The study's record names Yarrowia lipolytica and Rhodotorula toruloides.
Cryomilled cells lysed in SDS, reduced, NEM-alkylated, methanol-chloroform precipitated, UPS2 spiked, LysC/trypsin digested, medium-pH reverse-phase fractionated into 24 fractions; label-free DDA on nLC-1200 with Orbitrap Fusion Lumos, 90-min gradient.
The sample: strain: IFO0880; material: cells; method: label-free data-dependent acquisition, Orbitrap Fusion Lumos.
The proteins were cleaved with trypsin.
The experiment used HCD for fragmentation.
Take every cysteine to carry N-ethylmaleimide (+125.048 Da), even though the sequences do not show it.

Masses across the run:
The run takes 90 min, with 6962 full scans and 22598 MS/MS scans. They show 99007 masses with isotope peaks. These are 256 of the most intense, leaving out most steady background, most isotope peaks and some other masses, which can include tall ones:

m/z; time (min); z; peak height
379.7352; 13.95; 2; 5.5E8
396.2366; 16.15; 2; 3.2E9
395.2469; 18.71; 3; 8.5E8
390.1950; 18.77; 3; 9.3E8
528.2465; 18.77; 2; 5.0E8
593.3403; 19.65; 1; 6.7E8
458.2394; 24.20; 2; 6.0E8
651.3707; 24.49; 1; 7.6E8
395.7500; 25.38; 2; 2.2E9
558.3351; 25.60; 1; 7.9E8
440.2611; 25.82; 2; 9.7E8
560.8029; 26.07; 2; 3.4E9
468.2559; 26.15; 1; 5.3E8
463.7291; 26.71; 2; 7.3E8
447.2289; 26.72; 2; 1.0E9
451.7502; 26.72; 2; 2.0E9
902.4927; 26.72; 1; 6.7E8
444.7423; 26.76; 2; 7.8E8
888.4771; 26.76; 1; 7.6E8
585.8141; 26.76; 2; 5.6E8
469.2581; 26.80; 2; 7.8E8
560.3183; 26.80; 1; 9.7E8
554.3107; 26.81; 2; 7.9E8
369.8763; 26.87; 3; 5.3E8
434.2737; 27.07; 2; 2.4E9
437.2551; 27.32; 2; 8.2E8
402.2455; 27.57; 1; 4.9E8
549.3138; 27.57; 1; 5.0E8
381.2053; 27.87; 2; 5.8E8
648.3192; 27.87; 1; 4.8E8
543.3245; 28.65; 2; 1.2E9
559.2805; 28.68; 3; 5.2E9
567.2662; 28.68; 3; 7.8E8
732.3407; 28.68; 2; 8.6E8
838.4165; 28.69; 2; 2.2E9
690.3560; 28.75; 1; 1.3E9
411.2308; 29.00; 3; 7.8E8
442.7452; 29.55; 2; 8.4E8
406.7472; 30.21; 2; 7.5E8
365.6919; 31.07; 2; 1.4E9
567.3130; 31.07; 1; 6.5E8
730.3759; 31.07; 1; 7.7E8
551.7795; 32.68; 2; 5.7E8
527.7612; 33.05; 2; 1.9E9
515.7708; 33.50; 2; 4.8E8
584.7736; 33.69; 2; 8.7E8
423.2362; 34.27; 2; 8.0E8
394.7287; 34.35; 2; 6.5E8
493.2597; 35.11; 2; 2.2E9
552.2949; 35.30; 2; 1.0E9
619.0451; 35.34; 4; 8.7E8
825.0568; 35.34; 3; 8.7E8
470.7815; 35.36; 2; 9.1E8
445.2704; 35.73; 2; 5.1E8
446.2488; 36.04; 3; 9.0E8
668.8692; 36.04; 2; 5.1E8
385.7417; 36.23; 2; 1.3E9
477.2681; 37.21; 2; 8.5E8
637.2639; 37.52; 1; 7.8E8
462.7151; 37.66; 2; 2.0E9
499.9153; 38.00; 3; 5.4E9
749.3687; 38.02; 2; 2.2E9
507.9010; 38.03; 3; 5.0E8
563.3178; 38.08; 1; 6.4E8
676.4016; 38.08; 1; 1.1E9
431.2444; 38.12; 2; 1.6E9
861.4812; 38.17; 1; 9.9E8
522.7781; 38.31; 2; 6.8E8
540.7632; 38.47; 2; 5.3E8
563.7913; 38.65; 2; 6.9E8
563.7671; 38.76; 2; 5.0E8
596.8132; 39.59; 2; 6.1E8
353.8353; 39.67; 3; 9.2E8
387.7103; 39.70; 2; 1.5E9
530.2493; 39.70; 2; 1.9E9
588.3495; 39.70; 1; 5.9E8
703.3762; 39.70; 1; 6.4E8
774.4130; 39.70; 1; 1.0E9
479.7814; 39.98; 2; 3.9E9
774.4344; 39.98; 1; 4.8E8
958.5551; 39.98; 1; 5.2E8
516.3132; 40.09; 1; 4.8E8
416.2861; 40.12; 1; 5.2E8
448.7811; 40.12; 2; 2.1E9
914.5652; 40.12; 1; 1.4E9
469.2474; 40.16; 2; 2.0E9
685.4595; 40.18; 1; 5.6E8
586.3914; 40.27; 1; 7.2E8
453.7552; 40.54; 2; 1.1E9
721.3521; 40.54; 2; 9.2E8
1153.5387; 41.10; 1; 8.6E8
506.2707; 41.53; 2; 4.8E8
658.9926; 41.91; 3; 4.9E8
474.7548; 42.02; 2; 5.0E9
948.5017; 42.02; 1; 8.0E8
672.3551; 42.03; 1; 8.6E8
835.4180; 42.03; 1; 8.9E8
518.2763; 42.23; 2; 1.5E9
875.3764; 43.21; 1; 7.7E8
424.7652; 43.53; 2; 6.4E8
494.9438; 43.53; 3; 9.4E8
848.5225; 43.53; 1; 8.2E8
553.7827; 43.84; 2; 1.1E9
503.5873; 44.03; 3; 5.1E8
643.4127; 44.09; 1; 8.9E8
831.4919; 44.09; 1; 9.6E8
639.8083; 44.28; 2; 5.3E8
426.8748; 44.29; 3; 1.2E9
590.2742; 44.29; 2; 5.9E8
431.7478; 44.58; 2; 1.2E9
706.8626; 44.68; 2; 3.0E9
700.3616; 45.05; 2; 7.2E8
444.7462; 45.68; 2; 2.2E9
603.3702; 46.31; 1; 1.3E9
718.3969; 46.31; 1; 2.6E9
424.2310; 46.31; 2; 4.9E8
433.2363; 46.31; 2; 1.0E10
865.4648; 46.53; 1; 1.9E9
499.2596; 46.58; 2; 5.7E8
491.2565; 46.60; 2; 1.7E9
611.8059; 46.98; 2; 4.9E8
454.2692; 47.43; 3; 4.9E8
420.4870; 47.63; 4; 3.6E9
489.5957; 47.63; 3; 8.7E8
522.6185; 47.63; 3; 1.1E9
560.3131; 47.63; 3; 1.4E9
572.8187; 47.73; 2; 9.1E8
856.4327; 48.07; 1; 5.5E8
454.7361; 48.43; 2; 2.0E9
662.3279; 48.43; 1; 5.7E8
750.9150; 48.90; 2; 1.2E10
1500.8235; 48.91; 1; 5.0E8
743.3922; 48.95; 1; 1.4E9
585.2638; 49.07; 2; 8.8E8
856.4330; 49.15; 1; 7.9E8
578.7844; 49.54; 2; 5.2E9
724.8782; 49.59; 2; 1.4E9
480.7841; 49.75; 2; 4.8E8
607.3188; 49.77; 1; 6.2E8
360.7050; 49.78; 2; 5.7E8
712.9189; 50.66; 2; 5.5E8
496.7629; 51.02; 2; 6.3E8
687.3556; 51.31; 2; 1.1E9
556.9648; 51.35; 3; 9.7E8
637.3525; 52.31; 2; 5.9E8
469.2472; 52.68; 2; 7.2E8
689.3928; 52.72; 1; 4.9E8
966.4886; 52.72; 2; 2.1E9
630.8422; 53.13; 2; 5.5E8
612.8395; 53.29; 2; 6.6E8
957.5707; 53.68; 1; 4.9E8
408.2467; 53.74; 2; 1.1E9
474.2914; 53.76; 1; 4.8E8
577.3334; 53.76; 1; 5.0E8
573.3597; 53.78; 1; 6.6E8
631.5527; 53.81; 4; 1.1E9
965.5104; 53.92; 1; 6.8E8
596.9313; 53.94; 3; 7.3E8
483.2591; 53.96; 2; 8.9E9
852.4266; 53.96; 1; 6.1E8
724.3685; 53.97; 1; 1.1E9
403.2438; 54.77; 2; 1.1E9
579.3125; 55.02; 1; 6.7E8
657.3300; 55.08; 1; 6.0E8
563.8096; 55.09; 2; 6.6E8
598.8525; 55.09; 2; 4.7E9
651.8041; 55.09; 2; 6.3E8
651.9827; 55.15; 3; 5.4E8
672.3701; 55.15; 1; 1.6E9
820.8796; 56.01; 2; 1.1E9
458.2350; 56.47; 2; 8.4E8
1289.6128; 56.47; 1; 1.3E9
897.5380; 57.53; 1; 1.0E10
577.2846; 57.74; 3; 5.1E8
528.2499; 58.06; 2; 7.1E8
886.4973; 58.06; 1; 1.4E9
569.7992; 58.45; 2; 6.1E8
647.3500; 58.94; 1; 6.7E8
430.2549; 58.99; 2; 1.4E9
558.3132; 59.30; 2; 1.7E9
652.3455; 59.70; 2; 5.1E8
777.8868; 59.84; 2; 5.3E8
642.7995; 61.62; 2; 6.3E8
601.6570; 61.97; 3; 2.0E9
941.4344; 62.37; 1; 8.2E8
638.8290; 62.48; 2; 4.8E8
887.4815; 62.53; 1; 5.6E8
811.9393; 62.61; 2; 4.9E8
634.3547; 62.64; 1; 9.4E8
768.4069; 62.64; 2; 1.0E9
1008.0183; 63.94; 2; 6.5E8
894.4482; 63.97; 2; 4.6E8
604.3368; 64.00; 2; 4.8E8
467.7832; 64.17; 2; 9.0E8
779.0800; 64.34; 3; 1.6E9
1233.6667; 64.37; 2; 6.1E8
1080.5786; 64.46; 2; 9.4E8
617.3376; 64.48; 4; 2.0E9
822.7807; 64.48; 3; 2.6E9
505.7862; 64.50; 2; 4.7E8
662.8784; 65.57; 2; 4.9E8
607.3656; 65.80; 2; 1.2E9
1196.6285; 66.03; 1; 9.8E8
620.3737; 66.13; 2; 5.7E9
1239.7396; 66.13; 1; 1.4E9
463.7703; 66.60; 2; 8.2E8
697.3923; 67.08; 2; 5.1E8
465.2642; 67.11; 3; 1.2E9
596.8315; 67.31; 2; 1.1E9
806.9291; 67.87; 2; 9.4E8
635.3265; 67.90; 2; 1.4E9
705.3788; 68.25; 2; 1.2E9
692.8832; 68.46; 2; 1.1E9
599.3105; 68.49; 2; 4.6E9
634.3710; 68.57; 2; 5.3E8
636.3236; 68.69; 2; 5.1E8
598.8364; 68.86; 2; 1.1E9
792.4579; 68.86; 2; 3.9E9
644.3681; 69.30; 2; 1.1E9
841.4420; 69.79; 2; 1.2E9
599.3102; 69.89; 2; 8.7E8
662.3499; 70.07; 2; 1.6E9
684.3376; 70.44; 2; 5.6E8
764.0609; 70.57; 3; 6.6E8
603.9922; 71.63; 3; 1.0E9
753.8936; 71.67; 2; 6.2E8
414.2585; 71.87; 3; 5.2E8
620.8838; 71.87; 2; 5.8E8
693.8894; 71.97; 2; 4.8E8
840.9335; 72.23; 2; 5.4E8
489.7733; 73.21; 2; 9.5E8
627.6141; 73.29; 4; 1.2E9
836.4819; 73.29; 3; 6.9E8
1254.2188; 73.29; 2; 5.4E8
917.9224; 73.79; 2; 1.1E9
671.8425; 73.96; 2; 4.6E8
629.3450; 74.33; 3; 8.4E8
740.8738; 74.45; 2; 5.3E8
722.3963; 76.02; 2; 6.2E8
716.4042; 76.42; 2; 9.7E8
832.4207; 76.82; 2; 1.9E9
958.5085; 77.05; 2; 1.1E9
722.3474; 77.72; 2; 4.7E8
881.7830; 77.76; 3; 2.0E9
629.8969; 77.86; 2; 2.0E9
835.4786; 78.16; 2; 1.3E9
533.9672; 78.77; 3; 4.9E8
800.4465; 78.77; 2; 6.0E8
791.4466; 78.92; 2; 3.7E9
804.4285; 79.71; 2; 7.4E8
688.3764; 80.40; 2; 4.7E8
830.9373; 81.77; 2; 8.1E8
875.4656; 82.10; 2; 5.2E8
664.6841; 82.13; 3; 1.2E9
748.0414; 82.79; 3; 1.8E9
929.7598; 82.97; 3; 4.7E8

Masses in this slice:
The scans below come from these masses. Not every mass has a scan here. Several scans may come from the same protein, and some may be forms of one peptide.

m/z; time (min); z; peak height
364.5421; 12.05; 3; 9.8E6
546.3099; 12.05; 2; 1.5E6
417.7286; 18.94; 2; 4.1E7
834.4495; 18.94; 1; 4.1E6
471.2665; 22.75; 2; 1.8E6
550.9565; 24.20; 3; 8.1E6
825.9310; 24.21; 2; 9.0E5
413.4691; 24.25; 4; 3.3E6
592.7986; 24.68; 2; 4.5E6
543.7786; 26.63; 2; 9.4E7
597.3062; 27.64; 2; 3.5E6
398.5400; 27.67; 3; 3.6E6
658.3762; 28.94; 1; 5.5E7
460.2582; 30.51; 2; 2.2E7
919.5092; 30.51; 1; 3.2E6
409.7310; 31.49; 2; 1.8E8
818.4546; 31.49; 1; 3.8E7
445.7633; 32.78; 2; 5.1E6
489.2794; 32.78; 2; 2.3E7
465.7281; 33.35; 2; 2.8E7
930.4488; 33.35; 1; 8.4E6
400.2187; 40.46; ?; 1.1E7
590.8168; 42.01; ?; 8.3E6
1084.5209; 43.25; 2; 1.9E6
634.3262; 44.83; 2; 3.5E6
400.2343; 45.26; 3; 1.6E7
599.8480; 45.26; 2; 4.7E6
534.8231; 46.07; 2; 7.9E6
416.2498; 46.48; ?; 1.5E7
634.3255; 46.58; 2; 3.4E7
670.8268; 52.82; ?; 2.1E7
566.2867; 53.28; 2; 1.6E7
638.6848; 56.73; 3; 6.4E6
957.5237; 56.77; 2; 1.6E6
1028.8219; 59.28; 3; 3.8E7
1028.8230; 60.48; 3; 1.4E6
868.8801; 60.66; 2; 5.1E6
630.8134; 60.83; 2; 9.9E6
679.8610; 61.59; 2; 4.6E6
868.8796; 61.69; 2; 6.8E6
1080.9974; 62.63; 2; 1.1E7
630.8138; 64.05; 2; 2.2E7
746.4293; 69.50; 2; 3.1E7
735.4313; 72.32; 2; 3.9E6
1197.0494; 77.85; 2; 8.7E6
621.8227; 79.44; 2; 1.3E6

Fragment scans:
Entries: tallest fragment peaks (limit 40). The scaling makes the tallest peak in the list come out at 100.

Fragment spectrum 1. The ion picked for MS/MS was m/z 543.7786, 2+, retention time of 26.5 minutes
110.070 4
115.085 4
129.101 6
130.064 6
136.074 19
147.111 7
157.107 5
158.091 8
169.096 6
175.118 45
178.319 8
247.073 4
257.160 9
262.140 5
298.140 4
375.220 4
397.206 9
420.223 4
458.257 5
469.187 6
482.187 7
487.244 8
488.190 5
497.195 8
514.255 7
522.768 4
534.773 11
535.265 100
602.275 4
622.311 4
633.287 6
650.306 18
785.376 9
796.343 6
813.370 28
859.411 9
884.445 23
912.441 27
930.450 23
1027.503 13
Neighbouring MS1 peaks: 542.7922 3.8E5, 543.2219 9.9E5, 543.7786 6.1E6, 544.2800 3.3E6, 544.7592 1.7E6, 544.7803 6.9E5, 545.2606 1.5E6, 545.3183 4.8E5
Best match: RAQMYYVR, secure
From: Putative 50s ribosomal protein l19 (FGENESH: predicted gene_6.330, A0A0K3CG46)
Annotation:
136.07	imm(Y)
157.11	y1-H2O
158.09	y1-NH3
175.12	y1
257.16	y2-NH3
420.22	y3-NH3
487.24	b4
534.77	parent-H2O++
535.27	parent-NH3++
622.31	a5
633.29	b5-NH3
650.31	b5
785.38	a6
796.34	b6-NH3
813.37	b6
859.41	y6
884.45	a7
912.44	b7
930.45	y7

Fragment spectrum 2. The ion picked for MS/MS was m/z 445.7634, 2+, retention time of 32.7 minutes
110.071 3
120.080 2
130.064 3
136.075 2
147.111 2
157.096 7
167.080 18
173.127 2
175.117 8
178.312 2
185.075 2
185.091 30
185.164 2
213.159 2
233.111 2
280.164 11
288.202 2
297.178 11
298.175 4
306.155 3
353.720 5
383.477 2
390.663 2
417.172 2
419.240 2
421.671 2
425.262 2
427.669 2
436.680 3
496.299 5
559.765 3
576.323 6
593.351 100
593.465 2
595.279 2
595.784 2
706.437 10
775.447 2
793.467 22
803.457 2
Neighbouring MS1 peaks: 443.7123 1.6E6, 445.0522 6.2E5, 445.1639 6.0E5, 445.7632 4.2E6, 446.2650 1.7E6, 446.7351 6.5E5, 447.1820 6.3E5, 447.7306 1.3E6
Best match: PSIPAHLR, secure
From: Complex 1 LYR protein (FGENESH: predicted gene_3.467, A0A0K3CC77)
Annotation:
110.07	imm(H)
157.10	a2
167.08	b2-H2O
175.12	y1
185.09	b2
280.16	b3-H2O
288.20	y2
297.18	y5++
298.18	b3
306.16	internal PAH
353.72	y6++
419.24	internal IPAH
425.26	y3
496.30	y4
576.32	y5-NH3
593.35	y5
706.44	y6
775.45	y7-H2O
793.47	y7

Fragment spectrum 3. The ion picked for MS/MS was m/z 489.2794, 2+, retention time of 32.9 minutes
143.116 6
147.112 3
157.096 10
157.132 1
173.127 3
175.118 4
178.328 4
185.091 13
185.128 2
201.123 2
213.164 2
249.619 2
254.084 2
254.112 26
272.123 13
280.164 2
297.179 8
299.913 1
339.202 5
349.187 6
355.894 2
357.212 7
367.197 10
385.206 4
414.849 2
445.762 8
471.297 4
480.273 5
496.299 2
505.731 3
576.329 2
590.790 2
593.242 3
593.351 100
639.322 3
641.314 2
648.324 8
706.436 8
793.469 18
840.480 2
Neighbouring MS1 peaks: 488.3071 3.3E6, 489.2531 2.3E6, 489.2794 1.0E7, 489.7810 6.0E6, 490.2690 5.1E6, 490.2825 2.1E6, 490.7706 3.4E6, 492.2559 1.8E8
Against scan 2, this peptide measures about 87.03 Da heavier. The two peak together, so the shorter may have broken off the longer in the ion source. Shared peaks include that scan's y1, y4, y5, y5++, y6 and y7. Moved by the same mass: scan 2's b2 to 272.12 (b3 here), b3 to 385.21 (b4 here).
Best match: SPSIPAHLR, secure
From: Complex 1 LYR protein (FGENESH: predicted gene_3.467, A0A0K3CC77)
Annotation:
157.10	a2
173.13	internal SI-CO
175.12	y1
185.09	b2
201.12	internal SI
254.11	b3-H2O
272.12	b3
297.18	y5++
357.21	a4
367.20	b4-H2O
385.21	b4
445.76	y8++
480.27	parent-H2O++
496.30	y4
576.33	y5-NH3
593.35	y5
706.44	y6
793.47	y7

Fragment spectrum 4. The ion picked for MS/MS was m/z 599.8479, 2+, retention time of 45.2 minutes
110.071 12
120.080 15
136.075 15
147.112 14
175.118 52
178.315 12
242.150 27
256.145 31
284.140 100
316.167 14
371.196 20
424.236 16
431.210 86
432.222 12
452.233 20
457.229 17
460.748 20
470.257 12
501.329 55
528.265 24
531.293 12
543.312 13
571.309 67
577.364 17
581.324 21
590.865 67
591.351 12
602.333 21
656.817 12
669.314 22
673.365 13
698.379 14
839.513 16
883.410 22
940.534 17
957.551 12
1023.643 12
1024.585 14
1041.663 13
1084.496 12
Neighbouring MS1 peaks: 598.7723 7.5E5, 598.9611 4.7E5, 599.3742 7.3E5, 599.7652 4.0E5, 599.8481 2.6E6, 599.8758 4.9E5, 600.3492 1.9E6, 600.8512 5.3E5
Best match: LQEVLDGLRR, secure
From: BY PROTMAP: gi|472584522|gb|EMS22108.1| thiamin pyrophosphokinase-related protein [Rhodosporidium toruloides NP11] gi|647399371|emb|CDR43997.1| RHTO0S08e09120g1_1 [Rhodosporidium toruloides] (FGENESH: predicted gene_5.620, A0A0K3CBT5)
Annotation:
175.12	y1
242.15	b2
371.20	b3
457.23	internal EVLD
470.26	b4
501.33	y4
543.31	y9++
591.35	parent-NH3++
698.38	b6
940.53	y8-NH3
957.55	y8
1024.59	b9

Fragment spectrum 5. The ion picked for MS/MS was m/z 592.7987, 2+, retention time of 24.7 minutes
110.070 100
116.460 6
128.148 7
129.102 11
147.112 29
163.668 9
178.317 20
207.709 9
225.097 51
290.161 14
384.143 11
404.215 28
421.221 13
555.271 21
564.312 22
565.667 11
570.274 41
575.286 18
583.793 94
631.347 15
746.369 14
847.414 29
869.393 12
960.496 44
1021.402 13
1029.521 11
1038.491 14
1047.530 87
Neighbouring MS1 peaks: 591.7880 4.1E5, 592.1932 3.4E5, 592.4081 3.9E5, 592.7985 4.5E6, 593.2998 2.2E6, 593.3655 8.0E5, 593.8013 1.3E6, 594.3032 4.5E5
Best match: HSLTDNIGAEK, secure
From: Glutathione reductase (AAT19DRAFT_15482, A0A2T0A7E1)
Annotation:
110.07	imm(H)
129.10	y1-H2O
147.11	y1
225.10	b2
404.22	y4
421.22	b4-H2O
583.79	parent-H2O++
631.35	y6
746.37	y7
847.41	y8
960.50	y9
1029.52	y10-H2O
1038.49	b10
1047.53	y10

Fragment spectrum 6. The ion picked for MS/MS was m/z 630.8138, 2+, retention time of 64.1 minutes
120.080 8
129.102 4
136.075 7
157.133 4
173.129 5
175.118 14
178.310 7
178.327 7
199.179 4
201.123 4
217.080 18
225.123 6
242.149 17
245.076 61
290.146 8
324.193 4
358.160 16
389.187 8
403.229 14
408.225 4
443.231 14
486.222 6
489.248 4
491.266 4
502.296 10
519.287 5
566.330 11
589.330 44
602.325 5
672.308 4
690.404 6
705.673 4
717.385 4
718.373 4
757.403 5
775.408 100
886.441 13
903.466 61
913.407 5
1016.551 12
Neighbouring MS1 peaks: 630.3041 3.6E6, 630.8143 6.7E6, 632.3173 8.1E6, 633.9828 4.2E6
Best match: DEIQWSVIDR, secure
From: Cation-transporting ATPase (AAT19DRAFT_16275, A0A2T0A679)
Annotation:
175.12	y1
217.08	a2
242.15	internal IQ
245.08	b2
290.15	y2
358.16	b3
403.23	y3
443.23	y7-H2O++
486.22	b4
502.30	y4
589.33	y5
757.40	y6-H2O
775.41	y6
886.44	y7-NH3
903.47	y7
1016.55	y8

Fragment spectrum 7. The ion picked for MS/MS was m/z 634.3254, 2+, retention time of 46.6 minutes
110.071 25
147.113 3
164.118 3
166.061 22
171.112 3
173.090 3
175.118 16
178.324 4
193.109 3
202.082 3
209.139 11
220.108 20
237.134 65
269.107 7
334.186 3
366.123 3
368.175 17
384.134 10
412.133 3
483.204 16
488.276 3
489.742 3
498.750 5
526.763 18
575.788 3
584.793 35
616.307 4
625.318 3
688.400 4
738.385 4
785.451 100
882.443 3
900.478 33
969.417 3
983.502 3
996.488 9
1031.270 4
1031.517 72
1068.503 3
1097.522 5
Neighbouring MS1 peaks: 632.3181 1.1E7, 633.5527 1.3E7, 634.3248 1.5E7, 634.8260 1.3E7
Best match: VHMDPSIVVDR, secure
From: Cell cycle checkpoint protein rad17 (Rt10032_c14g5241, A0A511KNX7)
Annotation:
110.07	imm(H)
175.12	y1
209.14	a2
237.13	b2
269.11	internal HM
368.18	b3
384.13	internal HMD
483.20	b4
575.79	y10-H2O++
584.79	y10++
625.32	parent-H2O++
688.40	y6
785.45	y7
900.48	y8
1031.52	y9

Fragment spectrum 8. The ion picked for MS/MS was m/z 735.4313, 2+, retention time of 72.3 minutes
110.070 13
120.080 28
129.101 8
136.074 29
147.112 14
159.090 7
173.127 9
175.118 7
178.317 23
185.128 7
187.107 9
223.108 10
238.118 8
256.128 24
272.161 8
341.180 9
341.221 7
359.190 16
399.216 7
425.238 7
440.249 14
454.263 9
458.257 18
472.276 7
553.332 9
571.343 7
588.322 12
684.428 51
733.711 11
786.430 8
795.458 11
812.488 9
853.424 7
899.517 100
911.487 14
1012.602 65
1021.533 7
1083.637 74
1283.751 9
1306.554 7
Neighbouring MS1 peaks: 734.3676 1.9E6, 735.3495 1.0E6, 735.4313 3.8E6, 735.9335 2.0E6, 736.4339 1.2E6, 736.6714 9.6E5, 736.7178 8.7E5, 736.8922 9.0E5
Best match: VSSIAISQPLDVIK, secure
From: Putative GGC1-protein of the mitochondrial carrier family (AAT19DRAFT_13757, A0A061BIG1)
Annotation:
129.10	y1-H2O
147.11	y1
185.13	internal IA
187.11	b2
256.13	b3-H2O
272.16	internal SIA
359.19	internal SSIA
425.24	internal PLDV
440.25	b5-H2O
458.26	b5
553.33	b6-H2O
571.34	b6
684.43	y6
786.43	b8
795.46	y7-NH3
812.49	y7
899.52	y8
1012.60	y9
1083.64	y10
1283.75	y12

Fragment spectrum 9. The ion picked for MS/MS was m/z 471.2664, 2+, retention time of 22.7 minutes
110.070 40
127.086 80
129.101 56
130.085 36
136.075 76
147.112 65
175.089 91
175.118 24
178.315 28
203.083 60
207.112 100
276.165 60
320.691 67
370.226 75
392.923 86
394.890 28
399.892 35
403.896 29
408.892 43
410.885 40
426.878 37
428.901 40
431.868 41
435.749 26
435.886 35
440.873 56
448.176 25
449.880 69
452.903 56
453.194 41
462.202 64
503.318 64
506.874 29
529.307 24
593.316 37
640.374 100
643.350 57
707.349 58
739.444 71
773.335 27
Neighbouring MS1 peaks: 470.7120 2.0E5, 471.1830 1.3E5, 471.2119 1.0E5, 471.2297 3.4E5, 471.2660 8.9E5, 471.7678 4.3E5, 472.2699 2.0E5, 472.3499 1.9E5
Best match: AMVHTIAAK, favoured
From: 4-amino-5-hydroxymethyl-2-methylpyrimidine phosphate synthase (FGENESH: predicted gene_15.82, A0A0K3CR45), if the peptide is right
Annotation:
110.07	imm(H)
129.10	y1-H2O
130.09	y1-NH3
147.11	y1
175.09	a2
203.08	b2
320.69	y6++
370.23	y7++
435.75	y8++
503.32	y5
640.37	y6
739.44	y7

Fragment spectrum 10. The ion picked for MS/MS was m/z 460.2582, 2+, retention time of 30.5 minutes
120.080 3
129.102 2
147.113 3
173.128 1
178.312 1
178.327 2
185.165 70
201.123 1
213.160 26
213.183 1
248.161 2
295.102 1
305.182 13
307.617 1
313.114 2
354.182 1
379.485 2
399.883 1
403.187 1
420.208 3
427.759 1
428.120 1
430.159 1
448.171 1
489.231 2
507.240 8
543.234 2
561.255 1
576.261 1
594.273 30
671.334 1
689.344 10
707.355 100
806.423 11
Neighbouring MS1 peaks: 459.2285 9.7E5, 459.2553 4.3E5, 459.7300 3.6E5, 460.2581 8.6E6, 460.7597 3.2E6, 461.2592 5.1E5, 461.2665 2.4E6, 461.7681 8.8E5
Best match: LVLSSDGTK, secure
From: BY PROTMAP: gi|647402285|emb|CDR48567.1| RHTO0S18e02960g1_1 [Rhodosporidium toruloides] (FGENESH: predicted gene_4.17, A0A0K3CCW3)
Annotation:
129.10	y1-H2O
147.11	y1
173.13	internal LS-CO
185.17	a2
201.12	internal LS
213.16	b2
248.16	y2
305.18	y3
354.18	y7++
420.21	y4
489.23	y5-H2O
507.24	y5
576.26	y6-H2O
594.27	y6
689.34	y7-H2O
707.36	y7
806.42	y8

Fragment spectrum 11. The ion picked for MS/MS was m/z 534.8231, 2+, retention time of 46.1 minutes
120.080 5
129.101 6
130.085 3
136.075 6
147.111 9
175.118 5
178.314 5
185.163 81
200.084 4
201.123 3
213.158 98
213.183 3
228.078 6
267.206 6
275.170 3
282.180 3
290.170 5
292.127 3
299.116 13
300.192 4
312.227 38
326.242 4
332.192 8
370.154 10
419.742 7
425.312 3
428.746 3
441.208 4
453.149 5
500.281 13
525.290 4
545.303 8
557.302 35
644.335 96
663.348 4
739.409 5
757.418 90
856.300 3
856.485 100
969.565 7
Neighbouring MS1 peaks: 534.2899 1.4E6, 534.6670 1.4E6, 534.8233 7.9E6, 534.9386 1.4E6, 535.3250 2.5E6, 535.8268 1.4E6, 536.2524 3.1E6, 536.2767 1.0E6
Best match: VLVLSGPAGAGK, secure
From: Cell cycle checkpoint protein rad17 (Rt10032_c14g5241, A0A511KNX7)
Annotation:
129.10	y1-H2O
130.09	y1-NH3
147.11	y1
185.16	a2
201.12	internal LS
213.16	b2
275.17	y3
282.18	internal VLS-H2O
300.19	internal VLS
312.23	b3
326.24	internal LVL
332.19	y4
419.74	y10-H2O++
425.31	b4
428.75	y10++
500.28	y6
557.30	y7
644.34	y8
739.41	y9-H2O
757.42	y9
856.49	y10
969.57	y11

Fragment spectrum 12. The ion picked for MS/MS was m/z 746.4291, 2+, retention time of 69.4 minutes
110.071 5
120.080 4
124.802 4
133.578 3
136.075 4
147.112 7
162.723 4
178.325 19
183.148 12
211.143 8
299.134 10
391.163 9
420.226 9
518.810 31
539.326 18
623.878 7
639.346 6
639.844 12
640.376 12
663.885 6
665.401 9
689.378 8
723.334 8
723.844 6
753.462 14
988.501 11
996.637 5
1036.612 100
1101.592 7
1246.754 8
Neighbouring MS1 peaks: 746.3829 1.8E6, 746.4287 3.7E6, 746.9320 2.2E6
Best match: GSTPIPSVLTPPVAR, probable
From: Complexed with Cdc5 protein Cwf19 (FGENESH: predicted gene_15.24, A0A0K3CQB7)
Annotation:
183.15	internal PI-CO
211.14	internal PI
518.81	y10++
539.33	y5
623.88	y12++
640.38	y6
665.40	y13-H2O++
753.46	y7
1036.61	y10
1246.75	y12

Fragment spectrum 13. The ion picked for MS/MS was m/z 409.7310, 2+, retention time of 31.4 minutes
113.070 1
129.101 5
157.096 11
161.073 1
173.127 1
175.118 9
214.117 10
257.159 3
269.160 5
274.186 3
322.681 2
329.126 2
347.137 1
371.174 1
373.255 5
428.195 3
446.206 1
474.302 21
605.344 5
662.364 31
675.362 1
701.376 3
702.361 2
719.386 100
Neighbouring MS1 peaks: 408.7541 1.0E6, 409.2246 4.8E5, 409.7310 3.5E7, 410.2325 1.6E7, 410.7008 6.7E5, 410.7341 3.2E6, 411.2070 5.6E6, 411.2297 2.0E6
Best match: VGGMTVVR, secure
From: Putative GGC1-protein of the mitochondrial carrier family (AAT19DRAFT_13757, A0A061BIG1)
Annotation:
129.10	a2
157.10	b2
175.12	y1
214.12	b3
257.16	y2-NH3
274.19	y2
322.68	y6-H2O++
347.14	internal GGMT
373.26	y3
428.20	b5-H2O
446.21	b5
474.30	y4
605.34	y5
662.36	y6
701.38	y7-H2O
702.36	y7-NH3
719.39	y7

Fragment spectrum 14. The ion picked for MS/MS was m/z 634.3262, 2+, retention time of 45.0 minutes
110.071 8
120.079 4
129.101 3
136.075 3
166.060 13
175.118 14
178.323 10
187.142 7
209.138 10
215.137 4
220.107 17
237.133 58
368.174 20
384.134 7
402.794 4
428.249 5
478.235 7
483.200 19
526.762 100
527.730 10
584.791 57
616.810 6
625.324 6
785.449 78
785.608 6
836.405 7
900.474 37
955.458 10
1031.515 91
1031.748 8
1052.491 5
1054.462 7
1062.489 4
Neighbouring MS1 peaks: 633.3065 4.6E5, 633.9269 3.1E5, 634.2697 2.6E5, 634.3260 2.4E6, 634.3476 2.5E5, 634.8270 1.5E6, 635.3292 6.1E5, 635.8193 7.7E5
The same precursor as scan 7, but 2 min earlier. The peaks in common include scan 7's b2, b3, b4, y1, y7, y8, y9 and y10++.
Best match: VHMDPSIVVDR, secure
From: Cell cycle checkpoint protein rad17 (Rt10032_c14g5241, A0A511KNX7)
Annotation:
110.07	imm(H)
175.12	y1
209.14	a2
237.13	b2
368.17	b3
384.13	internal HMD
483.20	b4
584.79	y10++
625.32	parent-H2O++
785.45	y7
900.47	y8
1031.52	y9

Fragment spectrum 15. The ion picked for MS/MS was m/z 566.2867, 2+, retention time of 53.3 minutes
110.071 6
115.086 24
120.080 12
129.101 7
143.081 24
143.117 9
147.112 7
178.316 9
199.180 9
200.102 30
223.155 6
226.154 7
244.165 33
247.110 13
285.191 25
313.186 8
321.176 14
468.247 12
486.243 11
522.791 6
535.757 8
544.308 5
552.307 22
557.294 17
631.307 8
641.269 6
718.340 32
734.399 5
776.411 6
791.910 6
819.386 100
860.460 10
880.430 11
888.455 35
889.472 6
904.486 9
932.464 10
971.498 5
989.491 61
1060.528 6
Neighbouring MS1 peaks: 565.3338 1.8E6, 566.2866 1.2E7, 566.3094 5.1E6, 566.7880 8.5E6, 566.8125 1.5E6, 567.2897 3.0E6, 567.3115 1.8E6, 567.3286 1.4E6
Best match: AAGLTSYFSSK, secure
From: 26S proteasome regulatory subunit 8 homolog (FGENESH: predicted gene_3.392, A0A0K3CC06)
Annotation:
115.09	a2
120.08	imm(F)
129.10	y1-H2O
143.08	b2
147.11	y1
200.10	b3
285.19	a4
313.19	b4
321.18	y3
468.25	y4
486.24	y9-H2O++
631.31	y5
718.34	y6
819.39	y7
932.46	y8
989.49	y9
1060.53	y10

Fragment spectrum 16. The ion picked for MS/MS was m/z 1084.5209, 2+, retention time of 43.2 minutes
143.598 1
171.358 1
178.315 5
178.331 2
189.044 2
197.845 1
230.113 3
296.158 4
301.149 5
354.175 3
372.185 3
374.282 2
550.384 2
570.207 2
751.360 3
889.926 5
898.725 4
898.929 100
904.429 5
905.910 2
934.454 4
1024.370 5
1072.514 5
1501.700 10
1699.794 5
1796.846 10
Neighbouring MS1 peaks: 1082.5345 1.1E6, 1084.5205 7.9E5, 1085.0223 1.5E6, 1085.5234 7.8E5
Best match: SAAAAPPTPSTGSPAPGSSGSAWR, probable
From: Complexed with Cdc5 protein Cwf19 (FGENESH: predicted gene_15.24, A0A0K3CQB7)
Annotation:
230.11	b3
296.16	internal PPT
301.15	b4
354.18	b5-H2O
372.19	b5
751.36	y16++
889.93	y19-H2O++
898.93	y19++
904.43	y9
934.45	y20++
1072.51	y11
1501.70	y16
1699.79	y18
1796.85	y19

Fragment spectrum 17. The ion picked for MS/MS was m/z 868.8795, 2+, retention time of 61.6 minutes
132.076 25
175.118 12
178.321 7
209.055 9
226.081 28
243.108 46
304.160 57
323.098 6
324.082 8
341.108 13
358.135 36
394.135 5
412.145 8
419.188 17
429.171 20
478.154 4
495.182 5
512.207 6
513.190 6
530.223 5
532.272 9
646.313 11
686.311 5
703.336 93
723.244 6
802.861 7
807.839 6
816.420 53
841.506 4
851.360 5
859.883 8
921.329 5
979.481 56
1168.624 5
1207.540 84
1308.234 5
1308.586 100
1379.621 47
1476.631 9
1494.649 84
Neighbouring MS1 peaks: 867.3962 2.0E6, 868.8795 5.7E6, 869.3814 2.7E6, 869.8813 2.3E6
Best match: NQDATCYLGNLDER, secure
From: Splicing factor 3B subunit 4 (Rt10032_c16g5684, A0A511KMU6)
Annotation:
175.12	y1
226.08	b2-NH3
243.11	b2
304.16	y2
341.11	b3-NH3
358.14	b3
412.15	b4-NH3
419.19	y3
429.17	b4
512.21	b5-H2O
513.19	b5-NH3
530.22	b5
532.27	y4
646.31	y5
686.31	y6-NH3
703.34	y6
816.42	y7
921.33	b7
979.48	y8
1207.54	y9
1308.59	y10
1379.62	y11
1476.63	y12-H2O
1494.65	y12

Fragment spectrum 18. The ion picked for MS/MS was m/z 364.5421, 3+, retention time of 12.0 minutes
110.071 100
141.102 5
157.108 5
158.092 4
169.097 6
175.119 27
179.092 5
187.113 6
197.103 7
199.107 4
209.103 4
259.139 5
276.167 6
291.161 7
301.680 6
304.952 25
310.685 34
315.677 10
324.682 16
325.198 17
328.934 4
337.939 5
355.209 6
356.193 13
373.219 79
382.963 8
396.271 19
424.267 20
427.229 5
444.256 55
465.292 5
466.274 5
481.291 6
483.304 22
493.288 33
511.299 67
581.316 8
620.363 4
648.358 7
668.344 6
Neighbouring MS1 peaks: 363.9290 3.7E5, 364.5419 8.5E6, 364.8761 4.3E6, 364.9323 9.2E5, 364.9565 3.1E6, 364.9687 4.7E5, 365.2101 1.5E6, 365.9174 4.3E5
Best match: RPAVSHAPTR, probable
From: U3 small nucleolar RNA-associated protein 25 (FGENESH: predicted gene_5.538, A0A0K3CEY5)
Annotation:
110.07	imm(H)
141.10	internal PA-CO
157.11	y1-H2O
158.09	y1-NH3
169.10	internal PA
175.12	y1
187.11	y3++
199.11	internal PT
209.10	internal HA
259.14	y2-NH3
276.17	y2
291.16	y5++
315.68	b6-H2O++
324.68	b6++
325.20	b3
355.21	y3-H2O
356.19	y3-NH3
373.22	y3
396.27	a4
424.27	b4
427.23	y4-NH3
444.26	y4
483.30	a5
493.29	b5-H2O
511.30	b5
581.32	y5
620.36	a6
648.36	b6
668.34	y6

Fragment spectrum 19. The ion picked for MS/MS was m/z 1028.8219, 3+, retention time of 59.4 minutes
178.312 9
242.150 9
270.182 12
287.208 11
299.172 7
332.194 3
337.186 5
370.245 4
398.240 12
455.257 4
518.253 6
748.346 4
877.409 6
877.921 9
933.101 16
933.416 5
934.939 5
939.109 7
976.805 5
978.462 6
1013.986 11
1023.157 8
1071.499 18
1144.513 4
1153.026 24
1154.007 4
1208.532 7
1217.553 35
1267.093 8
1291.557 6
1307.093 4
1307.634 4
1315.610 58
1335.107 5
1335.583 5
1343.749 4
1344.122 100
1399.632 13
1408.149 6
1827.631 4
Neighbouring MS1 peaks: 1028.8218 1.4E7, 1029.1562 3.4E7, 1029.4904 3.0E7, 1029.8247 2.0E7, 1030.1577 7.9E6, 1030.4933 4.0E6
Best match: VGLQGPVEYDASNPRPLPMEGETEGEQGK, secure
From: Complex 1 LYR protein (FGENESH: predicted gene_3.467, A0A0K3CC77)
Annotation:
242.15	internal LQ
270.18	b3
299.17	internal GLQ
332.19	y3
370.25	a4
398.24	b4
455.26	b5
518.25	y5
748.35	y7
877.92	y16++
934.94	y17++
978.46	y18++
1013.99	y19++
1023.16	parent-NH3+++
1071.50	y20++
1144.51	y21-NH3++
1153.03	y21++
1208.53	y22-H2O++
1217.55	y22++
1267.09	y23++
1291.56	y12
1307.09	y24-NH3++
1315.61	y24++
1335.11	y25-H2O++
1335.58	y25-NH3++
1344.12	y25++
1399.63	y26-NH3++
1408.15	y26++

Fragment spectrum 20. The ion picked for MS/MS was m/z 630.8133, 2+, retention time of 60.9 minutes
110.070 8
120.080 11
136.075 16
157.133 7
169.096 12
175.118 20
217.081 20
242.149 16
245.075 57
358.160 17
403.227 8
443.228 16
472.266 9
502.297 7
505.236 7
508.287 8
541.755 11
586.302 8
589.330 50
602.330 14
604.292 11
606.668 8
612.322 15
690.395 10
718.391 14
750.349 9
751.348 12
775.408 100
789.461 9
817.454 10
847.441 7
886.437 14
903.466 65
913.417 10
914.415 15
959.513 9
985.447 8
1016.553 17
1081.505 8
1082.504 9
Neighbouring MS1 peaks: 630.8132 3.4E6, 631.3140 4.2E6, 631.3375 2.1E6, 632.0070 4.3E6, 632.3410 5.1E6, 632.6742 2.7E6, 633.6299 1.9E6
The same precursor as scan 6, but 3 min earlier. Recurring here: that scan's b3, y1, y3, y4, y5, y6, y7 and y8.
Best match: DEIQWSVIDR, secure
From: Cation-transporting ATPase (AAT19DRAFT_16275, A0A2T0A679)
Annotation:
175.12	y1
217.08	a2
242.15	internal IQ
245.08	b2
358.16	b3
403.23	y3
443.23	y7-H2O++
502.30	y4
589.33	y5
775.41	y6
886.44	y7-NH3
903.47	y7
1016.55	y8

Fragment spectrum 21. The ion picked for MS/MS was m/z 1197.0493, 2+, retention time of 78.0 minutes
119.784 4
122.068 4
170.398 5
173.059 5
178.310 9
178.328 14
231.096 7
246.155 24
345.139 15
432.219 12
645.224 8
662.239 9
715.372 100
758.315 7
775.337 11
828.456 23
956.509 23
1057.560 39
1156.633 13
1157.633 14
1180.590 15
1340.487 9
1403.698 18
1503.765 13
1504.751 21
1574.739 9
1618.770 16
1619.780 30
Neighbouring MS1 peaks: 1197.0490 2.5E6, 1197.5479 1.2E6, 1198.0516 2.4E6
Best match: no reliable match

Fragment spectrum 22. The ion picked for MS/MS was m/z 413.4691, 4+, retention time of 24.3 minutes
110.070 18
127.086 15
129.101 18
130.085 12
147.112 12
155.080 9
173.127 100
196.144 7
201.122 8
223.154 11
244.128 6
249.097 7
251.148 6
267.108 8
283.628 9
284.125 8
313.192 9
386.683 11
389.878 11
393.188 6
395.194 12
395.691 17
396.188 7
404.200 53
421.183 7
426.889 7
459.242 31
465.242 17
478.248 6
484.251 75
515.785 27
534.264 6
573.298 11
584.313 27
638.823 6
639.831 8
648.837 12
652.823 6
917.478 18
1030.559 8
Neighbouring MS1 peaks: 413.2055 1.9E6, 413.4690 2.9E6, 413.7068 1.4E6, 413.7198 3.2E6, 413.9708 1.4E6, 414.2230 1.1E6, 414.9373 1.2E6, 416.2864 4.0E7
Best match: SLGPEHITSRPGGGGTK, secure
From: BY PROTMAP: gi|472584790|gb|EMS22365.1| DNA repair and recombination protein RAD52 [Rhodosporidium toruloides NP11] gi|647401075|emb|CDR47044.1| RHTO0S13e05072g1_1 [Rhodosporidium toruloides] (FGENESH: predicted gene_18.97, A0A0K3CSS5)
Annotation:
110.07	imm(H)
127.09	internal GP-CO
129.10	y1-H2O
130.09	y1-NH3
147.11	y1
155.08	internal GP
173.13	a2
201.12	b2
223.15	internal HI-CO
249.10	internal EH-H2O
251.15	internal HI
267.11	internal EH
284.13	internal GPE
389.88	y12+++
421.18	internal GPEH
459.24	y10++
465.24	y14+++
484.25	y15+++
515.79	y11++
573.30	y7
584.31	y12++
639.83	y13-H2O++
648.84	y13++
917.48	y10
1030.56	y11

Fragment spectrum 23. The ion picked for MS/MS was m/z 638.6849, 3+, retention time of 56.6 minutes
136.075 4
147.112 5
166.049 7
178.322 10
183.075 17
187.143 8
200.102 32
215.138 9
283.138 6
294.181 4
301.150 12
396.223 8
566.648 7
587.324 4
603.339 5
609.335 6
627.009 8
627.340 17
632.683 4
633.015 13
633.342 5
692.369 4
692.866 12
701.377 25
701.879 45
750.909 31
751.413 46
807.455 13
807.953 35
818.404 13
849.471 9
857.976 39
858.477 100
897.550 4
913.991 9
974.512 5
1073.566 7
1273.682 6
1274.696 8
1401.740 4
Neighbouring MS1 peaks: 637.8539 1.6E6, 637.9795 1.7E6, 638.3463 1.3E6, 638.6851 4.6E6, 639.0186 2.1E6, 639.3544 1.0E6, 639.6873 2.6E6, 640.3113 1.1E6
Best match: AQTLVQTVVRPPGGESFK, secure
From: Cation-transporting ATPase (AAT19DRAFT_16275, A0A2T0A679)
Annotation:
147.11	y1
183.08	b2-NH3
187.14	internal TL-CO
200.10	b2
215.14	internal TL
283.14	b3-H2O
294.18	y2
301.15	b3
396.22	b4-H2O
632.68	parent-H2O+++
633.02	parent-NH3+++
692.37	y13-H2O++
692.87	y13-NH3++
701.38	y13++
750.91	y14++
751.41	y14++ isotope
807.46	y15++
818.40	y8
849.47	y16-NH3++
857.98	y16++
974.51	y9
1073.57	y10
1273.68	y12
1274.70	y12 isotope
1401.74	y13

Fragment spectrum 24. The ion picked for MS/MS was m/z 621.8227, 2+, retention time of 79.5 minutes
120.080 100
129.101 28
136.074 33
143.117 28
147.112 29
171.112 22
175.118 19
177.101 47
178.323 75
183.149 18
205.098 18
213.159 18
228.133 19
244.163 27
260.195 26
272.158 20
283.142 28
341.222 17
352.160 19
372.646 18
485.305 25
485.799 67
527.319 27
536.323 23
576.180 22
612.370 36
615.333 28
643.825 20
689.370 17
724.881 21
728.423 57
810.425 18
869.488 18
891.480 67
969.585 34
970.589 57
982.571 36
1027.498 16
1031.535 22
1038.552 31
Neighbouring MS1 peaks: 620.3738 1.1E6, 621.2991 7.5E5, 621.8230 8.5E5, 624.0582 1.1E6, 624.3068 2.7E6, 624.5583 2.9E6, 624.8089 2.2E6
Best match: GFFYLEELPK, secure
From: Glutathione reductase (AAT19DRAFT_15482, A0A2T0A7E1)
Annotation:
120.08	imm(F)
129.10	y1-H2O
136.07	imm(Y)
147.11	y1
177.10	a2
205.10	b2
244.16	y2
352.16	b3
615.33	y5
728.42	y6
891.48	y7
1038.55	y8

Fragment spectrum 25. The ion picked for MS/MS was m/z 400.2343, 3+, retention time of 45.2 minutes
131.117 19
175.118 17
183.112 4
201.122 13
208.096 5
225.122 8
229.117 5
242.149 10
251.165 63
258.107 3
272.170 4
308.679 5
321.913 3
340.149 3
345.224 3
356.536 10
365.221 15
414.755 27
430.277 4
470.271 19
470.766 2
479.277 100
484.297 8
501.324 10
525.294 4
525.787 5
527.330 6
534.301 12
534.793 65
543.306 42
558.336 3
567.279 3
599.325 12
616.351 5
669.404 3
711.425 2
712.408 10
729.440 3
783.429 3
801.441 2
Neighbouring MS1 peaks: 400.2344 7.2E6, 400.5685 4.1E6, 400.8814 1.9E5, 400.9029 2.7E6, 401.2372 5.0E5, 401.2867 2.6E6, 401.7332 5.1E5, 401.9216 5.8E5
The same neutral mass as scan 4, in a different charge state and at about the same time. Recurring here: that scan's b2, y1, y4 and y9++.
Best match: LQEVLDGLRR, secure
From: BY PROTMAP: gi|472584522|gb|EMS22108.1| thiamin pyrophosphokinase-related protein [Rhodosporidium toruloides NP11] gi|647399371|emb|CDR43997.1| RHTO0S08e09120g1_1 [Rhodosporidium toruloides] (FGENESH: predicted gene_5.620, A0A0K3CBT5)
Annotation:
175.12	y1
201.12	internal EV-CO
225.12	b2-NH3
229.12	internal EV
242.15	b2
251.17	y4++
258.11	internal QE
308.68	y5++
365.22	y6++
414.76	y7++
470.27	y8-H2O++
470.77	y8-NH3++
479.28	y8++
484.30	y4-NH3
501.32	y4
534.30	y9-H2O++
534.79	y9-NH3++
543.31	y9++
599.33	y5-NH3
616.35	y5
711.43	y6-H2O
712.41	y6-NH3
729.44	y6

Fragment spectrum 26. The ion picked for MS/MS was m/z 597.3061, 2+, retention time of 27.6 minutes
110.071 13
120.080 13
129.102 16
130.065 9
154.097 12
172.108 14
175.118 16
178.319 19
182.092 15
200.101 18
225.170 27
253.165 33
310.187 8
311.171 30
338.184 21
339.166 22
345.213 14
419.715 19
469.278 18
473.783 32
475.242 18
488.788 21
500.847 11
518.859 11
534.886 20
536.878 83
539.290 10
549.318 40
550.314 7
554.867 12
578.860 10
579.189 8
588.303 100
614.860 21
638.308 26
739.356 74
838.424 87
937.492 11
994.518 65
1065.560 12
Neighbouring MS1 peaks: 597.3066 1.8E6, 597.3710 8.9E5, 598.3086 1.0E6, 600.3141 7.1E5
Best match: QAGVVTYHYR, secure
From: BY PROTMAP: gi|472584522|gb|EMS22108.1| thiamin pyrophosphokinase-related protein [Rhodosporidium toruloides NP11] gi|647399371|emb|CDR43997.1| RHTO0S08e09120g1_1 [Rhodosporidium toruloides] (FGENESH: predicted gene_5.620, A0A0K3CBT5)
Annotation:
110.07	imm(H)
172.11	a2
175.12	y1
182.09	b2-H2O
200.10	b2
338.18	y2
339.17	b4-NH3
419.72	y6++
475.24	y3
539.29	b6-NH3
588.30	parent-H2O++
638.31	y4
739.36	y5
838.42	y6
937.49	y7
994.52	y8
1065.56	y9

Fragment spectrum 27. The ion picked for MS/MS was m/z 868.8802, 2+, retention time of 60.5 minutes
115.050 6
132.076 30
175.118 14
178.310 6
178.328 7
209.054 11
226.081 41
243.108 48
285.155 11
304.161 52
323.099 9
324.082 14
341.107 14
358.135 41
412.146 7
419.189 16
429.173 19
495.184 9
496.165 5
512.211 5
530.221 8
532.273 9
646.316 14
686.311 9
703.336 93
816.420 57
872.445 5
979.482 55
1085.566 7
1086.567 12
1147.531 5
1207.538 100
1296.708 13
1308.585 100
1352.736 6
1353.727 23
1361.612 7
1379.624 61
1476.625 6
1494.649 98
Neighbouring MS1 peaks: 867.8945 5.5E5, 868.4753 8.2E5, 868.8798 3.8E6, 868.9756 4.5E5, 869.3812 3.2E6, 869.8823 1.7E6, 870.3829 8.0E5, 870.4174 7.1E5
Same precursor as scan 17. The peaks in common include that scan's y5, y6, y7, y8, y9, y10, y11 and y12.
Best match: NQDATCYLGNLDER, secure
From: Splicing factor 3B subunit 4 (Rt10032_c16g5684, A0A511KMU6)
Annotation:
175.12	y1
226.08	b2-NH3
243.11	b2
285.16	internal LGN
304.16	y2
341.11	b3-NH3
358.14	b3
412.15	b4-NH3
419.19	y3
429.17	b4
512.21	b5-H2O
530.22	b5
532.27	y4
646.32	y5
686.31	y6-NH3
703.34	y6
816.42	y7
979.48	y8
1207.54	y9
1308.59	y10
1361.61	y11-H2O
1379.62	y11
1494.65	y12

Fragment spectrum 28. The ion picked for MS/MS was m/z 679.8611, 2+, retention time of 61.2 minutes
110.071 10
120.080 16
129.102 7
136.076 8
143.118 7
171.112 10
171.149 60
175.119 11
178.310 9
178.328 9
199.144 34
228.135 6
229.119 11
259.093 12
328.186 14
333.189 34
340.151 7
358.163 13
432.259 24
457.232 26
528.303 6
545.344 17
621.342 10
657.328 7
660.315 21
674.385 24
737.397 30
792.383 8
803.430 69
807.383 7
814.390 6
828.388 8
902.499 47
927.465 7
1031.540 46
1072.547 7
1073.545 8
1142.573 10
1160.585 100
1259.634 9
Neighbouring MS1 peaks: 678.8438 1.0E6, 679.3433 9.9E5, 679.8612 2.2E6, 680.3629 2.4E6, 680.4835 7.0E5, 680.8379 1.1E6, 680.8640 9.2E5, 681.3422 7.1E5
Best match: VVEEVEELVGTR, secure
From: protein O-GlcNAc transferase (FGENESH: predicted gene_9.446, A0A0K3CHU9)
Annotation:
171.15	a2
175.12	y1
199.14	b2
229.12	internal VE
259.09	internal EE
328.19	b3
333.19	y3
340.15	internal VEE-H2O
358.16	internal VEE
432.26	y4
457.23	b4
545.34	y5
674.39	y6
803.43	y7
814.39	b7
902.50	y8
927.47	b8
1031.54	y9
1142.57	y10-H2O
1160.59	y10
1259.63	y11

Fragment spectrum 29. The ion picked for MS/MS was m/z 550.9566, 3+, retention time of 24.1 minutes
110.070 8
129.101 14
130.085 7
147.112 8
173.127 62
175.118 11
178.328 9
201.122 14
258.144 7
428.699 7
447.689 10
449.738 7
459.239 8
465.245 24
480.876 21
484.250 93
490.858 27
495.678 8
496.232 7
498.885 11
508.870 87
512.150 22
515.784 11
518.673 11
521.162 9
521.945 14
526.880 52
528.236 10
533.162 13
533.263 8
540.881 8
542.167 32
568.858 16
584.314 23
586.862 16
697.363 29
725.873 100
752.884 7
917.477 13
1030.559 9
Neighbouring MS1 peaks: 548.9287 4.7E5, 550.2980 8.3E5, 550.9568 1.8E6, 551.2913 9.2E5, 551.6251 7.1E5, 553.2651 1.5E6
The same neutral mass as scan 22, at another charge and at about the same time. Shared peaks include scan 22's y1, y10, y10++, y11, y11++, y12++, y14+++ and y15+++.
Best match: SLGPEHITSRPGGGGTK, probable
From: BY PROTMAP: gi|472584790|gb|EMS22365.1| DNA repair and recombination protein RAD52 [Rhodosporidium toruloides NP11] gi|647401075|emb|CDR47044.1| RHTO0S13e05072g1_1 [Rhodosporidium toruloides] (FGENESH: predicted gene_18.97, A0A0K3CSS5)
Annotation:
110.07	imm(H)
129.10	y1-H2O
130.09	y1-NH3
147.11	y1
173.13	a2
201.12	b2
258.14	b3
459.24	y10++
465.25	y14+++
484.25	y15+++
515.78	y11++
521.95	y16+++
584.31	y12++
697.36	y14++
725.87	y15++
752.88	b16++
917.48	y10
1030.56	y11

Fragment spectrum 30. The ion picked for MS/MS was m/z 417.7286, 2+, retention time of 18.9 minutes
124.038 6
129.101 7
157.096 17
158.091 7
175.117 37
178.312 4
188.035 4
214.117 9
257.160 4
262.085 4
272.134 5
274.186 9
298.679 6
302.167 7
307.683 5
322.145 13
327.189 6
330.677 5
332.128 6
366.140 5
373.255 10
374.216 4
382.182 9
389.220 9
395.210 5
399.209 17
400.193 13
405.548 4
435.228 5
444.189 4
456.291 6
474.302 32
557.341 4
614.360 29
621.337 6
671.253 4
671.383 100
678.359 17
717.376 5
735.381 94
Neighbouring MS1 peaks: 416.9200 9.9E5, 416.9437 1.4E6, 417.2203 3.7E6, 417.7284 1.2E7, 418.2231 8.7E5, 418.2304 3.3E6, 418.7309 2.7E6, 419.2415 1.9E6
Against scan 13, this peptide measures about 16.00 Da heavier. Shared peaks include scan 13's b2, b3, y1, y2, y3 and y4. Moved by the same mass: that scan's y5 to 621.34, y6 to 678.36, y7 to 735.38.
Best match: VGGM[Oxidation]TVVR, secure
From: Putative GGC1-protein of the mitochondrial carrier family (AAT19DRAFT_13757, A0A061BIG1)
Annotation:
129.10	a2
157.10	b2
158.09	y1-NH3
175.12	y1
214.12	b3
257.16	y2-NH3
262.09	internal GGM[Oxidation]
274.19	y2
302.17	y5-H2O++
330.68	y6-H2O++
373.26	y3
444.19	b5-H2O
456.29	y4-H2O
474.30	y4
557.34	y5-CH4SO
614.36	y6-CH4SO
621.34	y5
671.38	y7-CH4SO
678.36	y6
717.38	y7-H2O
735.38	y7

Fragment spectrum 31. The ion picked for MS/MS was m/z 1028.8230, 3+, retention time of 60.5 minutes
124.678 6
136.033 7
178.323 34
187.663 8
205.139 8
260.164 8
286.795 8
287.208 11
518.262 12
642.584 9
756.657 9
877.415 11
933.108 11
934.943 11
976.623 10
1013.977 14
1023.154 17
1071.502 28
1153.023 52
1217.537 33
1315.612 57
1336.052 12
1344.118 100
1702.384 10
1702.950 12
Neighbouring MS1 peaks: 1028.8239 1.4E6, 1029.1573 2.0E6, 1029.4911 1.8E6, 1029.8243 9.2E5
The same precursor as scan 19. The peaks in common include that scan's y5, y17++, y19++, y20++, y21++, y22++, y24++ and y25++.
Best match: VGLQGPVEYDASNPRPLPMEGETEGEQGK, probable
From: Complex 1 LYR protein (FGENESH: predicted gene_3.467, A0A0K3CC77)
Annotation:
518.26	y5
934.94	y17++
1013.98	y19++
1023.15	parent-NH3+++
1071.50	y20++
1153.02	y21++
1217.54	y22++
1315.61	y24++
1344.12	y25++

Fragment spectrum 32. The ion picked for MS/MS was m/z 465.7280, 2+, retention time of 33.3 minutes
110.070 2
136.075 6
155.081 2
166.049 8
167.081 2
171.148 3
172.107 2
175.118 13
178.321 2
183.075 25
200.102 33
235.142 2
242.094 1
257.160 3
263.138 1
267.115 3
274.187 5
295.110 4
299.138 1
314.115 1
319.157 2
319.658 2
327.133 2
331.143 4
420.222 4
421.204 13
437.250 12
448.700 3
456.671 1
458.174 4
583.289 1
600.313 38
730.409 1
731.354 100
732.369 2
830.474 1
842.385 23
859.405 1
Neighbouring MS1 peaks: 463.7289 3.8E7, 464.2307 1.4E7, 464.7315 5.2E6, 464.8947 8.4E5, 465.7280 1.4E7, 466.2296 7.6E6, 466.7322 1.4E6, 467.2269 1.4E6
Compared with scan 1, the neutral mass is about 156.10 Da lighter. Recurring here: that scan's y1 and y6. Shifted by that mass: scan 1's b4 to 331.14 (b3 here).
Best match: AQMYYVR, secure
From: Putative 50s ribosomal protein l19 (FGENESH: predicted gene_6.330, A0A0K3CG46)
Annotation:
136.08	imm(Y)
172.11	a2
175.12	y1
183.08	b2-NH3
200.10	b2
235.14	internal YV-CO
257.16	y2-NH3
263.14	internal YV
267.12	internal MY-CO
274.19	y2
295.11	internal MY
299.14	internal YY-CO
314.12	b3-NH3
327.13	internal YY
331.14	b3
420.22	y3-NH3
437.25	y3
458.17	internal MYY
583.29	y4-NH3
600.31	y4
731.35	y5
842.39	y6-NH3
859.41	y6

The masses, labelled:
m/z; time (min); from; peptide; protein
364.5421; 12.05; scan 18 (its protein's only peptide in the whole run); RPAVSHAPTR; U3 small nucleolar RNA-associated protein 25 (A0A0K3CEY5) (rests on one peptide)
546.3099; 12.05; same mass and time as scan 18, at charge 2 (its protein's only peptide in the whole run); RPAVSHAPTR; U3 small nucleolar RNA-associated protein 25 (A0A0K3CEY5) (rests on one peptide)
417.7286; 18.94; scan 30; VGGM[Oxidation]TVVR; Putative GGC1-protein of the mitochondrial carrier family (A0A061BIG1)
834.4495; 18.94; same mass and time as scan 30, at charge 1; VGGM[Oxidation]TVVR; Putative GGC1-protein of the mitochondrial carrier family (A0A061BIG1)
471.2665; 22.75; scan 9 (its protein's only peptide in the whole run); AMVHTIAAK (uncertain); 4-amino-5-hydroxymethyl-2-methylpyrimidine phosphate synthase (A0A0K3CR45), if the peptide is right (rests on one peptide)
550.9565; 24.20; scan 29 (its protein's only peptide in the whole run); SLGPEHITSRPGGGGTK; BY PROTMAP: gi|472584790|gb|EMS22365.1| DNA repair and recombination protein RAD52 [Rhodosporidium toruloides NP11] gi|647401075|emb|CDR47044.1| RHTO0S13e05072g1_1 [Rhodosporidium toruloides] (A0A0K3CSS5) (rests on one peptide)
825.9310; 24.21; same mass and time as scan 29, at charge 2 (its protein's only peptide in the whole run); SLGPEHITSRPGGGGTK; BY PROTMAP: gi|472584790|gb|EMS22365.1| DNA repair and recombination protein RAD52 [Rhodosporidium toruloides NP11] gi|647401075|emb|CDR47044.1| RHTO0S13e05072g1_1 [Rhodosporidium toruloides] (A0A0K3CSS5) (rests on one peptide)
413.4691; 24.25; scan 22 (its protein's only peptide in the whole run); SLGPEHITSRPGGGGTK; BY PROTMAP: gi|472584790|gb|EMS22365.1| DNA repair and recombination protein RAD52 [Rhodosporidium toruloides NP11] gi|647401075|emb|CDR47044.1| RHTO0S13e05072g1_1 [Rhodosporidium toruloides] (A0A0K3CSS5) (rests on one peptide)
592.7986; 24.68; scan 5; HSLTDNIGAEK; Glutathione reductase (A0A2T0A7E1)
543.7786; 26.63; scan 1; RAQMYYVR; Putative 50s ribosomal protein l19 (A0A0K3CG46)
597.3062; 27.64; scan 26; QAGVVTYHYR; BY PROTMAP: gi|472584522|gb|EMS22108.1| thiamin pyrophosphokinase-related protein [Rhodosporidium toruloides NP11] gi|647399371|emb|CDR43997.1| RHTO0S08e09120g1_1 [Rhodosporidium toruloides] (A0A0K3CBT5)
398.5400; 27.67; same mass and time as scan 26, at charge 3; QAGVVTYHYR; BY PROTMAP: gi|472584522|gb|EMS22108.1| thiamin pyrophosphokinase-related protein [Rhodosporidium toruloides NP11] gi|647399371|emb|CDR43997.1| RHTO0S08e09120g1_1 [Rhodosporidium toruloides] (A0A0K3CBT5)
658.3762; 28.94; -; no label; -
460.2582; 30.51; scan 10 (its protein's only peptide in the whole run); LVLSSDGTK; BY PROTMAP: gi|647402285|emb|CDR48567.1| RHTO0S18e02960g1_1 [Rhodosporidium toruloides] (A0A0K3CCW3) (rests on one peptide)
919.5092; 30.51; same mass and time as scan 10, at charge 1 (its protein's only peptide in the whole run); LVLSSDGTK; BY PROTMAP: gi|647402285|emb|CDR48567.1| RHTO0S18e02960g1_1 [Rhodosporidium toruloides] (A0A0K3CCW3) (rests on one peptide)
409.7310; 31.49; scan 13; VGGMTVVR; Putative GGC1-protein of the mitochondrial carrier family (A0A061BIG1)
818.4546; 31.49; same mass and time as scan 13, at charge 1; VGGMTVVR; Putative GGC1-protein of the mitochondrial carrier family (A0A061BIG1)
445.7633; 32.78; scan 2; PSIPAHLR; Complex 1 LYR protein (A0A0K3CC77)
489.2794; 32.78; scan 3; SPSIPAHLR; Complex 1 LYR protein (A0A0K3CC77)
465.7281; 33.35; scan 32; AQMYYVR; Putative 50s ribosomal protein l19 (A0A0K3CG46)
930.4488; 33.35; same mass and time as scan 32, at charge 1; AQMYYVR; Putative 50s ribosomal protein l19 (A0A0K3CG46)
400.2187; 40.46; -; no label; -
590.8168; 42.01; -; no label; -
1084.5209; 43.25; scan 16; SAAAAPPTPSTGSPAPGSSGSAWR; Complexed with Cdc5 protein Cwf19 (A0A0K3CQB7)
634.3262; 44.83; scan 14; VHMDPSIVVDR; Cell cycle checkpoint protein rad17 (A0A511KNX7)
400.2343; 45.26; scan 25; LQEVLDGLRR; BY PROTMAP: gi|472584522|gb|EMS22108.1| thiamin pyrophosphokinase-related protein [Rhodosporidium toruloides NP11] gi|647399371|emb|CDR43997.1| RHTO0S08e09120g1_1 [Rhodosporidium toruloides] (A0A0K3CBT5)
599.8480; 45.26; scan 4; LQEVLDGLRR; BY PROTMAP: gi|472584522|gb|EMS22108.1| thiamin pyrophosphokinase-related protein [Rhodosporidium toruloides NP11] gi|647399371|emb|CDR43997.1| RHTO0S08e09120g1_1 [Rhodosporidium toruloides] (A0A0K3CBT5)
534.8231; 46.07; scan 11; VLVLSGPAGAGK; Cell cycle checkpoint protein rad17 (A0A511KNX7)
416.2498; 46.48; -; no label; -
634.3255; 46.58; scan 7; VHMDPSIVVDR; Cell cycle checkpoint protein rad17 (A0A511KNX7)
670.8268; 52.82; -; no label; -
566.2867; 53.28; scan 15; AAGLTSYFSSK; 26S proteasome regulatory subunit 8 homolog (A0A0K3CC06)
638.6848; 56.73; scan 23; AQTLVQTVVRPPGGESFK; Cation-transporting ATPase (A0A2T0A679)
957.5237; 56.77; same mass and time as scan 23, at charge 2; AQTLVQTVVRPPGGESFK; Cation-transporting ATPase (A0A2T0A679)
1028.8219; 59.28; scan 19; VGLQGPVEYDASNPRPLPMEGETEGEQGK; Complex 1 LYR protein (A0A0K3CC77)
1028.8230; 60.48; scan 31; VGLQGPVEYDASNPRPLPMEGETEGEQGK; Complex 1 LYR protein (A0A0K3CC77)
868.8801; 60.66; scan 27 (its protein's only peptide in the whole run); NQDATCYLGNLDER; Splicing factor 3B subunit 4 (A0A511KMU6) (rests on one peptide)
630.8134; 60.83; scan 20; DEIQWSVIDR; Cation-transporting ATPase (A0A2T0A679)
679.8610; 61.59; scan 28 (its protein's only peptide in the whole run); VVEEVEELVGTR; protein O-GlcNAc transferase (A0A0K3CHU9) (rests on one peptide)
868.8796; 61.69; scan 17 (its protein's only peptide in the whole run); NQDATCYLGNLDER; Splicing factor 3B subunit 4 (A0A511KMU6) (rests on one peptide)
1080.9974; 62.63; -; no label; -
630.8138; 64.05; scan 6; DEIQWSVIDR; Cation-transporting ATPase (A0A2T0A679)
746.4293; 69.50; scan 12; GSTPIPSVLTPPVAR; Complexed with Cdc5 protein Cwf19 (A0A0K3CQB7)
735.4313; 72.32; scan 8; VSSIAISQPLDVIK; Putative GGC1-protein of the mitochondrial carrier family (A0A061BIG1)
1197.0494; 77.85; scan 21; no label; -
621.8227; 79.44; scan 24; GFFYLEELPK; Glutathione reductase (A0A2T0A7E1)

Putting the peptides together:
- Scans 1 and 32: 2 peptides of Putative 50s ribosomal protein l19 (FGENESH: predicted gene_6.330, A0A0K3CG46). These scans cover residues 204-211 of its 242 residues.
- Scans 2, 3, 19 and 31: 3 peptides of Complex 1 LYR protein (FGENESH: predicted gene_3.467, A0A0K3CC77). These scans cover residues 27-35 and 97-125 of its 142 residues.
- Scans 4, 25 and 26: 2 peptides of BY PROTMAP: gi|472584522|gb|EMS22108.1| thiamin pyrophosphokinase-related protein [Rhodosporidium toruloides NP11] gi|647399371|emb|CDR43997.1| RHTO0S08e09120g1_1 [Rhodosporidium toruloides] (FGENESH: predicted gene_5.620, A0A0K3CBT5). These scans cover residues 265-274 and 455-464 of its 569 residues.
- Scans 5 and 24: 2 peptides of Glutathione reductase (AAT19DRAFT_15482, A0A2T0A7E1). These scans cover residues 190-199 and 302-312 of its 490 residues.
- Scans 6, 20 and 23: 2 peptides of Cation-transporting ATPase (AAT19DRAFT_16275, A0A2T0A679). These scans cover residues 894-911 and 1626-1635 of its 1839 residues.
- Scans 7, 11 and 14: 2 peptides of Cell cycle checkpoint protein rad17 (Rt10032_c14g5241, A0A511KNX7). These scans cover residues 52-62 and 648-659 of its 1252 residues.
- Scans 8, 13 and 30: 2 peptides of Putative GGC1-protein of the mitochondrial carrier family (AAT19DRAFT_13757, A0A061BIG1). These scans cover residues 220-233 and 245-252 of its 296 residues.
- Scans 12 and 16: 2 peptides of Complexed with Cdc5 protein Cwf19 (FGENESH: predicted gene_15.24, A0A0K3CQB7). These scans cover residues 212-235 and 364-378 of its 872 residues.